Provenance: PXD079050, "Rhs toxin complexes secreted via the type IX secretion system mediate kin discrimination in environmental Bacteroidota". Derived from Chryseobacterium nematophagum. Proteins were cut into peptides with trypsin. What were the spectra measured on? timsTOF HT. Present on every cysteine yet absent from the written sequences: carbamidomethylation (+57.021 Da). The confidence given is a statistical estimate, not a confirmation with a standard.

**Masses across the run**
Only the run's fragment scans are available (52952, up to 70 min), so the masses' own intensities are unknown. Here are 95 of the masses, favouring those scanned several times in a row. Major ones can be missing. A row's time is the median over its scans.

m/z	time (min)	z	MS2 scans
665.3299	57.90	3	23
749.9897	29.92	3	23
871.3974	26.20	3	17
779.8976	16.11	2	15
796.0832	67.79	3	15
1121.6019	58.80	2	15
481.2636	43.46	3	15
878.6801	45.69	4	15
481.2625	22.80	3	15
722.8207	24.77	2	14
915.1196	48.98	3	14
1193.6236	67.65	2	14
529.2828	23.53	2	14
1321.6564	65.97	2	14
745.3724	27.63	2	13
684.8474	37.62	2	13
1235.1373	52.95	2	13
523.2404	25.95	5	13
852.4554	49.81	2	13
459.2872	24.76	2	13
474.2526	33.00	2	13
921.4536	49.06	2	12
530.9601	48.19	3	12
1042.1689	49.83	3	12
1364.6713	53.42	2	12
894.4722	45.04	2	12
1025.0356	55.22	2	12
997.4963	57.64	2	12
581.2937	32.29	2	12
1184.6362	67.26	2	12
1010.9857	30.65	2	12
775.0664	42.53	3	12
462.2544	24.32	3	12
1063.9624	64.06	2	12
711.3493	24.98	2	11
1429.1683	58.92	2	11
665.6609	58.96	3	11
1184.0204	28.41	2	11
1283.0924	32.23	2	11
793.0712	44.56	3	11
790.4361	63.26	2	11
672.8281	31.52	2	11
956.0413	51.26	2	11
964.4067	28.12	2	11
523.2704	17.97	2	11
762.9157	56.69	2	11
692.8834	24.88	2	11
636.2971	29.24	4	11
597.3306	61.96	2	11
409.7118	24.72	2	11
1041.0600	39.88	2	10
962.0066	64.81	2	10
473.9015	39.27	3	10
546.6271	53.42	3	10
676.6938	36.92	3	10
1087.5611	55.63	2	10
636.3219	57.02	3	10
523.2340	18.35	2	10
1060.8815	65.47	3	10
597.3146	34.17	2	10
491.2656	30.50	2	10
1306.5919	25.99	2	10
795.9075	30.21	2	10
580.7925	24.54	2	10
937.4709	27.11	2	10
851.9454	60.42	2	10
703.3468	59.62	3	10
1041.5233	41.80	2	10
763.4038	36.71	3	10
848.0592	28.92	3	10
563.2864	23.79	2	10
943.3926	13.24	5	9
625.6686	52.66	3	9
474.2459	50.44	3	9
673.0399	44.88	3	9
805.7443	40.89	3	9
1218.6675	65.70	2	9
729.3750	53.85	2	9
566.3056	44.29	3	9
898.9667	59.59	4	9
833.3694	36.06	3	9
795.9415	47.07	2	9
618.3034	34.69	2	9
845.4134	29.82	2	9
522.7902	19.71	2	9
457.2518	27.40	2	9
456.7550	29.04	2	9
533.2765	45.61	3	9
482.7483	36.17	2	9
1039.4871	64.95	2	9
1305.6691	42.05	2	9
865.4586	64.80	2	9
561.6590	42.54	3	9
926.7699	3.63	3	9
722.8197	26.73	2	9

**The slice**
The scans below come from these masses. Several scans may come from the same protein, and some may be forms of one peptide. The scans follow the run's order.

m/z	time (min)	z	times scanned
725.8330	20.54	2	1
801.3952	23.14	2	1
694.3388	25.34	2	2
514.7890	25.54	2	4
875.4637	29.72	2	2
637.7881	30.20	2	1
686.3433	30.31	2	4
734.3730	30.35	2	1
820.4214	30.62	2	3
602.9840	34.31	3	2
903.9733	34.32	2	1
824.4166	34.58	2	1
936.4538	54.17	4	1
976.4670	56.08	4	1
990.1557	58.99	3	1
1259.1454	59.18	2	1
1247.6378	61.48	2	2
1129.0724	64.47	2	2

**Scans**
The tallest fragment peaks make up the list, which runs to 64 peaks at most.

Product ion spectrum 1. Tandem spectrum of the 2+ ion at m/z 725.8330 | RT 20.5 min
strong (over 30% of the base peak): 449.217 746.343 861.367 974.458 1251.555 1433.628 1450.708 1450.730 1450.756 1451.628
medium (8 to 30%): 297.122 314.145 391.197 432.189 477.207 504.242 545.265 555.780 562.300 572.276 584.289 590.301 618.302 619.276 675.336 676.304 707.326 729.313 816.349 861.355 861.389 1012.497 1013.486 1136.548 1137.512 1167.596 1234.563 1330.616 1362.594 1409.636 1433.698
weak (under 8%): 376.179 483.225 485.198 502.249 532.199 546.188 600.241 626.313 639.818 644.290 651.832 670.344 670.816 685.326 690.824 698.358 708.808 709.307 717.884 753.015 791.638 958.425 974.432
Matches:
* AQNYIDQNQNDK - almost certain, 99%
Peaks accounted for:
| m/z | ion |
|---|---|
| 297.122 | b3-NH3 |
| 314.145 | b3 |
| 376.179 | y3 |
| 391.197 | internal-NYI |
| 449.217 | a4 |
| 477.207 | b4 |
| 504.242 | y4 |
| 562.300 | a5 |
| 572.276 | b5-H2O |
| 590.301 | b5 |
| 729.313 | y6-NH3 |
| 746.343 | y6 |
| 816.349 | b7-NH3 |
| 861.367 | y7 |
| 974.458 | y8 |
| 1137.512 | y9 |
| 1251.555 | y10 |
| 1362.594 | y11-NH3 |

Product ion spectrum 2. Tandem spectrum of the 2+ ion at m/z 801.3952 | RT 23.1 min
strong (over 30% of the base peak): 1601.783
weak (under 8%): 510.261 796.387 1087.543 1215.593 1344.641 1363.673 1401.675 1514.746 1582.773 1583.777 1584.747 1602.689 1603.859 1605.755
Matches:
* SLGEQYKNTAYAEK - highly likely, 90%
Peaks accounted for:
| m/z | ion |
|---|---|
| 510.261 | y4 |
| 796.387 | y7 |
| 1087.543 | y9 |
| 1215.593 | y10 |
| 1344.641 | y11 |
| 1401.675 | y12 |
| 1514.746 | y13 |
| 1601.783 | p |

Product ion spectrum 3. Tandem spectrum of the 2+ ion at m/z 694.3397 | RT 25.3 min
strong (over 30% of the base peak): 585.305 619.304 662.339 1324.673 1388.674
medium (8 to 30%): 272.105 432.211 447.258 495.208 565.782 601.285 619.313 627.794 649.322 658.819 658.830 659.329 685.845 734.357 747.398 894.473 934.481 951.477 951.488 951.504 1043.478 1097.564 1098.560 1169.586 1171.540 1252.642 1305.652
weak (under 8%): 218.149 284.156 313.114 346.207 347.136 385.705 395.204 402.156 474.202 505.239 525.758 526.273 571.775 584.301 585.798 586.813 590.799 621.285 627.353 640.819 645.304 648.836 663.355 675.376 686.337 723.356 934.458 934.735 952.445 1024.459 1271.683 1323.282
Matches:
* AM(ox)AFGFKGDTQAK - almost certain, 99%
Peaks accounted for:
| m/z | ion |
|---|---|
| 218.149 | y2 |
| 272.105 | b3-H2O |
| 346.207 | y3 |
| 447.258 | y4 |
| 585.305 | y11^2+ |
| 601.285 | y6-H2O |
| 619.304 | y6 |
| 621.285 | b12^2+ |
| 658.819 | y12^2+ |
| 662.339 | p-CH4SO^2+ |
| 747.398 | y7 |
| 894.473 | y8 |
| 934.458 | y9-NH3 |
| 951.488 | y9 |
| 1024.459 | b10-H2O |
| 1098.560 | y10 |
| 1169.586 | y11 |

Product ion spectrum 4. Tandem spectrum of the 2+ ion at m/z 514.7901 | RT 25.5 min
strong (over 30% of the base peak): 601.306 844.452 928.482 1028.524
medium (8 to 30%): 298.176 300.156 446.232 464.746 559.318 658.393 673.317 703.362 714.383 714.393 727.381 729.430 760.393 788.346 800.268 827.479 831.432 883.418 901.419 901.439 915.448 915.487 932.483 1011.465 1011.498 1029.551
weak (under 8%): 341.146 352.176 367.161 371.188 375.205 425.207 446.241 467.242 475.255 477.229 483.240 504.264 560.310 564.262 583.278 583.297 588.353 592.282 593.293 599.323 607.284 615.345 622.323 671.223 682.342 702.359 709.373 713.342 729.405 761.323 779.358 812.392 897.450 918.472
Matches:
* LADAVIANNK - almost certain, 99%
Peaks accounted for:
| m/z | ion |
|---|---|
| 300.156 | b3 |
| 371.188 | b4 |
| 375.205 | y3 |
| 446.232 | y4 |
| 559.318 | y5 |
| 658.393 | y6 |
| 729.430 | y7 |
| 844.452 | y8 |
| 915.487 | y9 |

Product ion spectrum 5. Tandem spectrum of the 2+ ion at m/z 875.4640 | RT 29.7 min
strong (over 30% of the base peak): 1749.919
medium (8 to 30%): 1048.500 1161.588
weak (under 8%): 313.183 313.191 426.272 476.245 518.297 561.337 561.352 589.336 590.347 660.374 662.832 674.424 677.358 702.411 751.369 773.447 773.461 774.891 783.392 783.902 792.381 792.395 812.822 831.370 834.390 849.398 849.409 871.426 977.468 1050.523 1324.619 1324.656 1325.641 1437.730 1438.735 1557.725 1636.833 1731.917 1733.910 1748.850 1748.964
Matches:
* LAQIYIAQGDSSEARK - almost certain, 99%
Peaks accounted for:
| m/z | ion |
|---|---|
| 313.191 | b3 |
| 426.272 | b4 |
| 518.297 | internal-QIYI |
| 561.337 | a5 |
| 589.336 | b5 |
| 662.832 | y12^2+ |
| 674.424 | a6 |
| 677.358 | y6 |
| 702.411 | b6 |
| 773.461 | b7 |
| 774.891 | y14-NH3^2+ |
| 783.392 | y14^2+ |
| 792.381 | y7 |
| 849.409 | y8 |
| 977.468 | y9 |
| 1048.500 | y10 |
| 1161.588 | y11 |
| 1324.656 | y12 |
| 1437.730 | y13 |
| 1438.735 | y13 M+1 |
| 1636.833 | y15 |
| 1749.919 | p |

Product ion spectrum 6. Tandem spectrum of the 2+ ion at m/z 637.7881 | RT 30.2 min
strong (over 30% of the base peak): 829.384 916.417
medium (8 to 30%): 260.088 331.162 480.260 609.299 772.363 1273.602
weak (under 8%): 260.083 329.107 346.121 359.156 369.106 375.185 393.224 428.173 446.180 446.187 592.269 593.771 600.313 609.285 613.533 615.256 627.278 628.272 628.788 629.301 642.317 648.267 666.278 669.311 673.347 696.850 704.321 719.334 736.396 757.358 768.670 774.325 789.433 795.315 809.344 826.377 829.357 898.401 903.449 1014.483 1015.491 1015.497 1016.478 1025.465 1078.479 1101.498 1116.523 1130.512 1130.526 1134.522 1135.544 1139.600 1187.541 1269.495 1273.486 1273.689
Matches:
* SGDVSGYESFAR - almost certain, 99%
Peaks accounted for:
| m/z | ion |
|---|---|
| 260.088 | b3 |
| 331.162 | a4 |
| 359.156 | b4 |
| 393.224 | y3 |
| 428.173 | b5-H2O |
| 446.187 | b5 |
| 480.260 | y4 |
| 592.269 | y5-NH3 |
| 609.299 | y5 |
| 648.267 | b7-H2O |
| 666.278 | b7 |
| 772.363 | y6 |
| 795.315 | b8 |
| 829.384 | y7 |
| 898.401 | y8-H2O |
| 916.417 | y8 |
| 1015.491 | y9 |
| 1130.512 | y10 |
| 1187.541 | y11 |

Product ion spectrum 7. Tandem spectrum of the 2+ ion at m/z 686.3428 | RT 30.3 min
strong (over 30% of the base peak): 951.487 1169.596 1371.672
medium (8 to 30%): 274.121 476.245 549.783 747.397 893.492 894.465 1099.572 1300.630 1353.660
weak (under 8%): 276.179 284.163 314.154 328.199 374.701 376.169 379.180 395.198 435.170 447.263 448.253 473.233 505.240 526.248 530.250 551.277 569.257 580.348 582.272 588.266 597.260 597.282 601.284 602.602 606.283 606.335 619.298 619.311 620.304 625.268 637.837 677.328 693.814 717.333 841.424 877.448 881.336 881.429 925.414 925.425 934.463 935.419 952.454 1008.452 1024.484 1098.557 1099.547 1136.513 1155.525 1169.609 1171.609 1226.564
Relative to scan 3, this peptide measures about 15.99 Da lighter. Recurring here: scan 3's y4, y6, y7, y8, y9, y10 and y11.
Matches:
* AMAFGFKGDTQAK - almost certain, 99%
Peaks accounted for:
| m/z | ion |
|---|---|
| 274.121 | b3 |
| 328.199 | y3-H2O |
| 447.263 | y4 |
| 476.245 | y9^2+ |
| 549.783 | y10^2+ |
| 569.257 | b11-NH3^2+ |
| 597.282 | a6 |
| 601.284 | y6-H2O |
| 619.298 | y6 |
| 625.268 | b6 |
| 677.328 | p-H2O^2+ |
| 747.397 | y7 |
| 877.448 | y8-NH3 |
| 894.465 | y8 |
| 925.425 | b9 |
| 934.463 | y9-NH3 |
| 951.487 | y9 |
| 1008.452 | b10-H2O |
| 1098.557 | y10 |
| 1136.513 | b11-H2O |
| 1169.596 | y11 |
| 1300.630 | y12 |
| 1371.672 | p |

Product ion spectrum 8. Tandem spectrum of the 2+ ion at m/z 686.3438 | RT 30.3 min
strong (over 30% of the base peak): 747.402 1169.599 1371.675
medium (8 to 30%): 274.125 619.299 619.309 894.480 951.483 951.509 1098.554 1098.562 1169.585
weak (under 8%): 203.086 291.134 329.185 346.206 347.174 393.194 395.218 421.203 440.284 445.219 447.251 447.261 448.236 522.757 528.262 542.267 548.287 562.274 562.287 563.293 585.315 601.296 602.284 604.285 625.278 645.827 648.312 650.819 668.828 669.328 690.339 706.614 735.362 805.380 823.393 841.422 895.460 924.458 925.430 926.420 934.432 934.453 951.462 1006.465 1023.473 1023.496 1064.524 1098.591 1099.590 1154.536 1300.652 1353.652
Same precursor as scan 7 and at about the same time. Recurring here: that scan's y4, y6, y7, y8, y9, y10, y11 and y12.
Matches:
* AMAFGFKGDTQAK - almost certain, 99%
Peaks accounted for:
| m/z | ion |
|---|---|
| 203.086 | b2 |
| 274.125 | b3 |
| 329.185 | y3-NH3 |
| 346.206 | y3 |
| 447.261 | y4 |
| 562.287 | y5 |
| 585.315 | y11^2+ |
| 601.296 | y6-H2O |
| 602.284 | y6-NH3 |
| 604.285 | b12-H2O^2+ |
| 619.309 | y6 |
| 625.278 | b6 |
| 650.819 | y12^2+ |
| 735.362 | b7-H2O |
| 747.402 | y7 |
| 894.480 | y8 |
| 925.430 | b9 |
| 934.453 | y9-NH3 |
| 951.483 | y9 |
| 1098.554 | y10 |
| 1154.536 | b11 |
| 1169.599 | y11 |
| 1300.652 | y12 |
| 1371.675 | p |

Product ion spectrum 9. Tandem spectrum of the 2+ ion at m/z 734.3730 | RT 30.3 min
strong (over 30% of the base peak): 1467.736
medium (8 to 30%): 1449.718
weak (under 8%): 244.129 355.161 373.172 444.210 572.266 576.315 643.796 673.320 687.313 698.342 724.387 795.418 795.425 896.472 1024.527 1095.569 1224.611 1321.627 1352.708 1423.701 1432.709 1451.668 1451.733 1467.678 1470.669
Matches:
* DKEAQTAFTSLEK - almost certain, 99%
Peaks accounted for:
| m/z | ion |
|---|---|
| 244.129 | b2 |
| 355.161 | b3-H2O |
| 373.172 | b3 |
| 444.210 | b4 |
| 572.266 | b5 |
| 673.320 | b6 |
| 724.387 | y6 |
| 795.425 | y7 |
| 896.472 | y8 |
| 1024.527 | y9 |
| 1095.569 | y10 |
| 1224.611 | y11 |
| 1321.627 | b12 |
| 1352.708 | y12 |
| 1467.736 | p |

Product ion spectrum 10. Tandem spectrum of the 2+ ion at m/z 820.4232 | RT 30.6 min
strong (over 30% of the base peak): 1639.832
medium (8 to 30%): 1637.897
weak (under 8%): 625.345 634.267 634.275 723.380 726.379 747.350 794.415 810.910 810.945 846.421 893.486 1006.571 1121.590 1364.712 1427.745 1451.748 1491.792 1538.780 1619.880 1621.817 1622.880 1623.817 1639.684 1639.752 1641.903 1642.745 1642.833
Matches:
* TSSDKDLVANASIYR - almost certain, 99%
Peaks accounted for:
| m/z | ion |
|---|---|
| 625.345 | y11^2+ |
| 634.267 | b6 |
| 723.380 | y6 |
| 726.379 | y13^2+ |
| 747.350 | b7 |
| 794.415 | y7 |
| 846.421 | b8 |
| 893.486 | y8 |
| 1006.571 | y9 |
| 1121.590 | y10 |
| 1364.712 | y12 |
| 1451.748 | y13 |
| 1538.780 | y14 |
| 1639.832 | p |

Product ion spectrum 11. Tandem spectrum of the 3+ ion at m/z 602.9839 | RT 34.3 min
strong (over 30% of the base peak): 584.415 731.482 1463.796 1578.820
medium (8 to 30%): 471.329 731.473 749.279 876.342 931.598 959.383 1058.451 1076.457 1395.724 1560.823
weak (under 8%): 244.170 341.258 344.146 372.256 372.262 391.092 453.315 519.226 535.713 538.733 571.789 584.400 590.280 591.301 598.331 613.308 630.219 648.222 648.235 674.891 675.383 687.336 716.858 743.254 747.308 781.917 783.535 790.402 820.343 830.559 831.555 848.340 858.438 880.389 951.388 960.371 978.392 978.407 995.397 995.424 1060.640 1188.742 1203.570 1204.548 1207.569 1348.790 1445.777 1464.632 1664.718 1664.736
Matches:
* DIDDCKETVFIVKPK - almost certain, 99%
Peaks accounted for:
| m/z | ion |
|---|---|
| 244.170 | y2 |
| 341.258 | internal-IVK |
| 344.146 | b3 |
| 372.262 | y3 |
| 391.092 | internal-DDC |
| 471.329 | y4 |
| 519.226 | internal-CKET |
| 538.733 | b9^2+ |
| 584.415 | y5 |
| 674.891 | y11^2+ |
| 731.482 | y6 |
| 747.308 | b6 |
| 830.559 | y7 |
| 876.342 | b7 |
| 931.598 | y8 |
| 959.383 | b8-H2O |
| 960.371 | b8-NH3 |
| 1058.451 | b9-H2O |
| 1060.640 | y9 |
| 1076.457 | b9 |
| 1188.742 | y10 |
| 1445.777 | y12-H2O |
| 1463.796 | y12 |
| 1560.823 | y13-H2O |
| 1578.820 | y13 |

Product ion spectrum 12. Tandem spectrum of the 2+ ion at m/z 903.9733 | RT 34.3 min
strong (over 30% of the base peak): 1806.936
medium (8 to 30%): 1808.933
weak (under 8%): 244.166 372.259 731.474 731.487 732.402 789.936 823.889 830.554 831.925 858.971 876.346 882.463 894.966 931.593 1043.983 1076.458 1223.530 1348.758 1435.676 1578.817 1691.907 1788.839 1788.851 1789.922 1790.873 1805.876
Same neutral mass as scan 11, in a different charge state and at about the same time. The peaks in common include scan 11's b7, b9, y2, y3, y6, y7, y8 and y13.
Matches:
* DIDDCKETVFIVKPK - almost certain, 99%
Peaks accounted for:
| m/z | ion |
|---|---|
| 244.166 | y2 |
| 372.259 | y3 |
| 731.487 | y6 |
| 732.402 | y12^2+ |
| 830.554 | y7 |
| 876.346 | b7 |
| 894.966 | p-H2O^2+ |
| 931.593 | y8 |
| 1076.458 | b9 |
| 1223.530 | b10 |
| 1348.758 | y11 |
| 1435.676 | b12 |
| 1578.817 | y13 |
| 1691.907 | y14 |
| 1806.936 | p |

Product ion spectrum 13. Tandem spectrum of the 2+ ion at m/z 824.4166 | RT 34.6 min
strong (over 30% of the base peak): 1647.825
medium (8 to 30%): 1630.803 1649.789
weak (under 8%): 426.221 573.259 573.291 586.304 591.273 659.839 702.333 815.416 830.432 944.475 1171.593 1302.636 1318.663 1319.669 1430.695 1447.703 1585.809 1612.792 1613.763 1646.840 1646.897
Matches:
* SLEFNINKEFHNR - almost certain, 99%
Peaks accounted for:
| m/z | ion |
|---|---|
| 426.221 | y3 |
| 573.259 | b5-H2O |
| 573.291 | y4 |
| 586.304 | y9^2+ |
| 591.273 | b5 |
| 659.839 | y10^2+ |
| 702.333 | y5 |
| 815.416 | p-H2O^2+ |
| 830.432 | y6 |
| 944.475 | y7 |
| 1171.593 | y9 |
| 1318.663 | y10 |
| 1430.695 | y11-NH3 |
| 1447.703 | y11 |
| 1647.825 | p |

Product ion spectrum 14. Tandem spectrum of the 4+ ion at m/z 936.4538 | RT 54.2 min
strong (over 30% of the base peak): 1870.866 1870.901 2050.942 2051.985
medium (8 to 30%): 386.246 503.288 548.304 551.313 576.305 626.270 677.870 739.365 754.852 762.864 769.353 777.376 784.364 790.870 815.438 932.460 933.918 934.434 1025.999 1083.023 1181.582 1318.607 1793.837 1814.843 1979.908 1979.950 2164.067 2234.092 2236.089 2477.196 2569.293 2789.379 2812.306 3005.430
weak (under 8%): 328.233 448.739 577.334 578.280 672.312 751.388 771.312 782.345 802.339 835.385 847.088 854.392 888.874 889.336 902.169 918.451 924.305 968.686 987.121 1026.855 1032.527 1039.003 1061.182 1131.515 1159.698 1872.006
Matches:
* LADIYYANNDLNQAIAIYDKNEDATDYTLYQK - highly likely, 90%
Peaks accounted for:
| m/z | ion |
|---|---|
| 548.304 | a5 |
| 551.313 | y4 |
| 576.305 | b5 |
| 739.365 | b6 |
| 815.438 | y6 |
| 933.918 | y15^2+ |
| 1025.999 | y17^2+ |
| 1979.908 | y16 |
| 2050.942 | y17 |
| 2164.067 | y18 |
| 2477.196 | y21 |

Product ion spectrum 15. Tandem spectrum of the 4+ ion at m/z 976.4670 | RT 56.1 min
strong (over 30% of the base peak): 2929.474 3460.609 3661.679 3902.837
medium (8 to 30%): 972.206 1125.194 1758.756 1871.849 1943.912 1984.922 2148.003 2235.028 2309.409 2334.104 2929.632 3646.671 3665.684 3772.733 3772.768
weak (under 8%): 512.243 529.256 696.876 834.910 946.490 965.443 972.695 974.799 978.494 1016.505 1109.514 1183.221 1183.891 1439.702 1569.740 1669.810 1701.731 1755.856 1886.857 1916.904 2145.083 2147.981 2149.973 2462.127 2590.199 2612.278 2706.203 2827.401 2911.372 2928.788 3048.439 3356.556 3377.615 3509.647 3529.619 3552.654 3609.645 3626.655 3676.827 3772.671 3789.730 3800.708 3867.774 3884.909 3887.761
Matches:
* LQNSSPDIDKVDQEVSYLLGTEEFNKGNYDEAER - highly likely, 90%
Peaks accounted for:
| m/z | ion |
|---|---|
| 512.243 | b5-H2O |
| 834.910 | b15^2+ |
| 972.206 | p-NH3^4+ |
| 1016.505 | b18^2+ |
| 1109.514 | y19-NH3^2+ |
| 1125.194 | y29^3+ |
| 1183.221 | y31^3+ |
| 1569.740 | b14 |
| 1701.731 | y14 |
| 1755.856 | b16 |
| 1758.756 | y15 |
| 1871.849 | y16 |
| 1886.857 | y33-NH3^2+ |
| 1984.922 | y17 |
| 2145.083 | b19 |
| 2147.981 | y18 |
| 2235.028 | y19 |
| 2334.104 | y20 |
| 2706.203 | y23 |
| 3048.439 | y26 |
| 3356.556 | y29-NH3 |
| 3460.609 | y30 |
| 3529.619 | y31-H2O |
| 3661.679 | y32 |
| 3772.733 | y33-NH3 |
| 3789.730 | y33 |
| 3902.837 | p |

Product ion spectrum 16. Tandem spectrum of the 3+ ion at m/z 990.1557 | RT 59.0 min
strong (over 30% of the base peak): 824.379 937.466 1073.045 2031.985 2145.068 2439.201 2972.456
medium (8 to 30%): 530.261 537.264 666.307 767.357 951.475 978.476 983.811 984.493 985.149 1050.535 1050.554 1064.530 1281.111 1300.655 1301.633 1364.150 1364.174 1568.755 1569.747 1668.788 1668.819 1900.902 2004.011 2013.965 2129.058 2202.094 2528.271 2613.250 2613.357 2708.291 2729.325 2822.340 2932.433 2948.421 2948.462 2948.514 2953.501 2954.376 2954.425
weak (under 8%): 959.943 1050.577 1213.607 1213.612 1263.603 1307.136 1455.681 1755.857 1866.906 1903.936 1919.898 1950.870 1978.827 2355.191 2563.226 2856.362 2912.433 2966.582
Compared with scan 15, the neutral mass is about 934.39 Da lighter. The peaks in common include that scan's b14, b16 and b19. Moved by the same mass: that scan's y15 to 824.379 (y7 here), y16 to 937.466 (y8 here), y18 to 1213.612 (y10 here), y19 to 1300.655 (y11 here).
Matches:
* LQNSSPDIDKVDQEVSYLLGTEEFNK - almost certain, 99%
Peaks accounted for:
| m/z | ion |
|---|---|
| 530.261 | b5 |
| 537.264 | y4 |
| 666.307 | y5 |
| 767.357 | y6 |
| 824.379 | y7 |
| 937.466 | y8 |
| 959.943 | b17^2+ |
| 984.493 | p-NH3^3+ |
| 1050.554 | y9 |
| 1064.530 | b19-NH3^2+ |
| 1073.045 | b19^2+ |
| 1213.612 | y10 |
| 1263.603 | y22^2+ |
| 1281.111 | b23^2+ |
| 1300.655 | y11 |
| 1307.136 | y23^2+ |
| 1364.150 | y24^2+ |
| 1569.747 | b14 |
| 1668.819 | b15 |
| 1755.857 | b16 |
| 1900.902 | b17-H2O |
| 2013.965 | b18-H2O |
| 2031.985 | b18 |
| 2145.068 | b19 |
| 2202.094 | b20 |
| 2439.201 | y21 |
| 2613.250 | y23 |
| 2708.291 | b24 |
| 2822.340 | b25 |

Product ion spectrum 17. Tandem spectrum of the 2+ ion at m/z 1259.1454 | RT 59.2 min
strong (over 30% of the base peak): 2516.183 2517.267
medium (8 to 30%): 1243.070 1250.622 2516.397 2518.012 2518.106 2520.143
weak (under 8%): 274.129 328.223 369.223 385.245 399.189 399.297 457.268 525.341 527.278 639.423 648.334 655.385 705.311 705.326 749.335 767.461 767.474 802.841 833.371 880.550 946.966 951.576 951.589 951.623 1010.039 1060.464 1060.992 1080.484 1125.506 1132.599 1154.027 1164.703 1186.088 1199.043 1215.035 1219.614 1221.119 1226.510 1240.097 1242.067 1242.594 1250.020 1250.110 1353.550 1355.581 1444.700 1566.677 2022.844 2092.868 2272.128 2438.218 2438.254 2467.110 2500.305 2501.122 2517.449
Matches:
* ALLVLQEIANVQNDYQDDAQTR - highly likely, 90%
Peaks accounted for:
| m/z | ion |
|---|---|
| 705.311 | y6 |
| 767.461 | b7 |
| 833.371 | y7 |
| 880.550 | b8 |
| 951.589 | b9 |
| 1060.992 | y18^2+ |
| 1164.703 | b11 |
| 1250.110 | p-H2O^2+ |
| 1250.622 | p-NH3^2+ |
| 1353.550 | y11 |
| 1566.677 | y13 |

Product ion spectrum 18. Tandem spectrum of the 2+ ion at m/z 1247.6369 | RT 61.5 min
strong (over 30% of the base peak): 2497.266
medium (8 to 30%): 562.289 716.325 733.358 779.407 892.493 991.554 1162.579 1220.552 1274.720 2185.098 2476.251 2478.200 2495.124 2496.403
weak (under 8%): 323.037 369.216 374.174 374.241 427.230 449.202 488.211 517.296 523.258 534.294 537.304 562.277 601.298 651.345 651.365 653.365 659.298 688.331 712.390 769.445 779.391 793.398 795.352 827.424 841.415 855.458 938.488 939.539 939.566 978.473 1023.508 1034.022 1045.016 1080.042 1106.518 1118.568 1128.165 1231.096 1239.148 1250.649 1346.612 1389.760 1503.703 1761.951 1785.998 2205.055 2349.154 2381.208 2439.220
Matches:
* LGYDIGNPFENPSVVIQNYINK - almost certain, 99%
Peaks accounted for:
| m/z | ion |
|---|---|
| 374.174 | internal-PFE |
| 374.241 | y3 |
| 449.202 | b4 |
| 534.294 | a5 |
| 537.304 | y4 |
| 562.289 | b5 |
| 601.298 | b6-H2O |
| 651.345 | y5 |
| 716.325 | b7-NH3 |
| 733.358 | b7 |
| 779.407 | y6 |
| 892.493 | y7 |
| 938.488 | y16^2+ |
| 991.554 | y8 |
| 1106.518 | b10 |
| 1162.579 | y20^2+ |
| 1220.552 | b11 |
| 1274.720 | y11 |
| 1503.703 | b14 |
| 1761.951 | y15 |
| 2381.208 | y21 |

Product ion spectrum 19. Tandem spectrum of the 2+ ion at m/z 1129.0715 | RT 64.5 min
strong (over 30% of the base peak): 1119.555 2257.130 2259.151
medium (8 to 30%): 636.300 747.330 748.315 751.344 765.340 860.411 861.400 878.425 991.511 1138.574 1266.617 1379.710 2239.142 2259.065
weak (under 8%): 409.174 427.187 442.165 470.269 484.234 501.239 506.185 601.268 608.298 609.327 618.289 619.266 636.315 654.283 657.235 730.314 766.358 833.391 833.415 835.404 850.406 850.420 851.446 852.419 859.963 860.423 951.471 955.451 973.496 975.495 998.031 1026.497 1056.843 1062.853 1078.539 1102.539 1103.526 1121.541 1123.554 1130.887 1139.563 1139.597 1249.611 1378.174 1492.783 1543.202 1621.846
Matches:
* TYGSNLEIIFPATVDMNMLK - almost certain, 99%
Peaks accounted for:
| m/z | ion |
|---|---|
| 409.174 | b4 |
| 506.185 | b5-NH3 |
| 618.289 | b6-H2O |
| 619.266 | b6-NH3 |
| 636.300 | b6 |
| 636.315 | y5 |
| 747.330 | b7-H2O |
| 748.315 | b7-NH3 |
| 751.344 | y6 |
| 765.340 | b7 |
| 833.391 | y7-NH3 |
| 850.420 | y7 |
| 860.411 | b8-H2O |
| 861.400 | b8-NH3 |
| 878.425 | b8 |
| 951.471 | y8 |
| 973.496 | b9-H2O |
| 991.511 | b9 |
| 1078.539 | y19^2+ |
| 1102.539 | y10-NH3 |
| 1119.555 | y10 |
| 1121.541 | b10-NH3 |
| 1138.574 | b10 |
| 1249.611 | y11-NH3 |
| 1266.617 | y11 |
| 1379.710 | y12 |
| 1492.783 | y13 |
| 1621.846 | y14 |
| 2257.130 | p |

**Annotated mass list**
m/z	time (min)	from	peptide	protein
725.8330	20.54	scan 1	AQNYIDQNQNDK	bamD
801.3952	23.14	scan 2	SLGEQYKNTAYAEK	bamD
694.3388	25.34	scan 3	AM(ox)AFGFKGDTQAK	bamD
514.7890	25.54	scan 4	LADAVIANNK	bamD
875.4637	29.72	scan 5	LAQIYIAQGDSSEARK	bamD
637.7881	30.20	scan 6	SGDVSGYESFAR	bamD
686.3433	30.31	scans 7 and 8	AMAFGFKGDTQAK	bamD
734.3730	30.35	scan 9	DKEAQTAFTSLEK	bamD
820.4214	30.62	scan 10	TSSDKDLVANASIYR	bamD
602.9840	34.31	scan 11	DIDDCKETVFIVKPK	Uncharacterized protein (A0A3M7L5R2)
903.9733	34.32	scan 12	DIDDCKETVFIVKPK	Uncharacterized protein (A0A3M7L5R2)
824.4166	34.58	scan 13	SLEFNINKEFHNR	bamD
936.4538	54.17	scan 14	LADIYYANNDLNQAIAIYDKNEDATDYTLYQK	bamD
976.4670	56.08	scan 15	LQNSSPDIDKVDQEVSYLLGTEEFNKGNYDEAER	bamD
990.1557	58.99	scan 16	LQNSSPDIDKVDQEVSYLLGTEEFNK	bamD
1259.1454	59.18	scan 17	ALLVLQEIANVQNDYQDDAQTR	bamD
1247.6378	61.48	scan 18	LGYDIGNPFENPSVVIQNYINK	bamD
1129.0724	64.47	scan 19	TYGSNLEIIFPATVDMNMLK	Uncharacterized protein (A0A3M7L5R2)

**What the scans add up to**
- Scans 1, 2, 3, 4, 5, 6, 7, 8, 9, 10, 13, 14, 15, 16, 17 and 18: 14 peptides of Outer membrane protein assembly factor BamD (bamD, A0A3M7L8W8). These scans cover residues 365-386, 420-453, 458-470, 546-590, 637-663, 670-683, 695-706, 774-811, 848-857 and 880-892 of its 987 residues.
- Scans 11, 12 and 19: 2 peptides of Uncharacterized protein (D1632_17320, A0A3M7L5R2). These scans cover residues 24-43 and 92-106 of its 173 residues.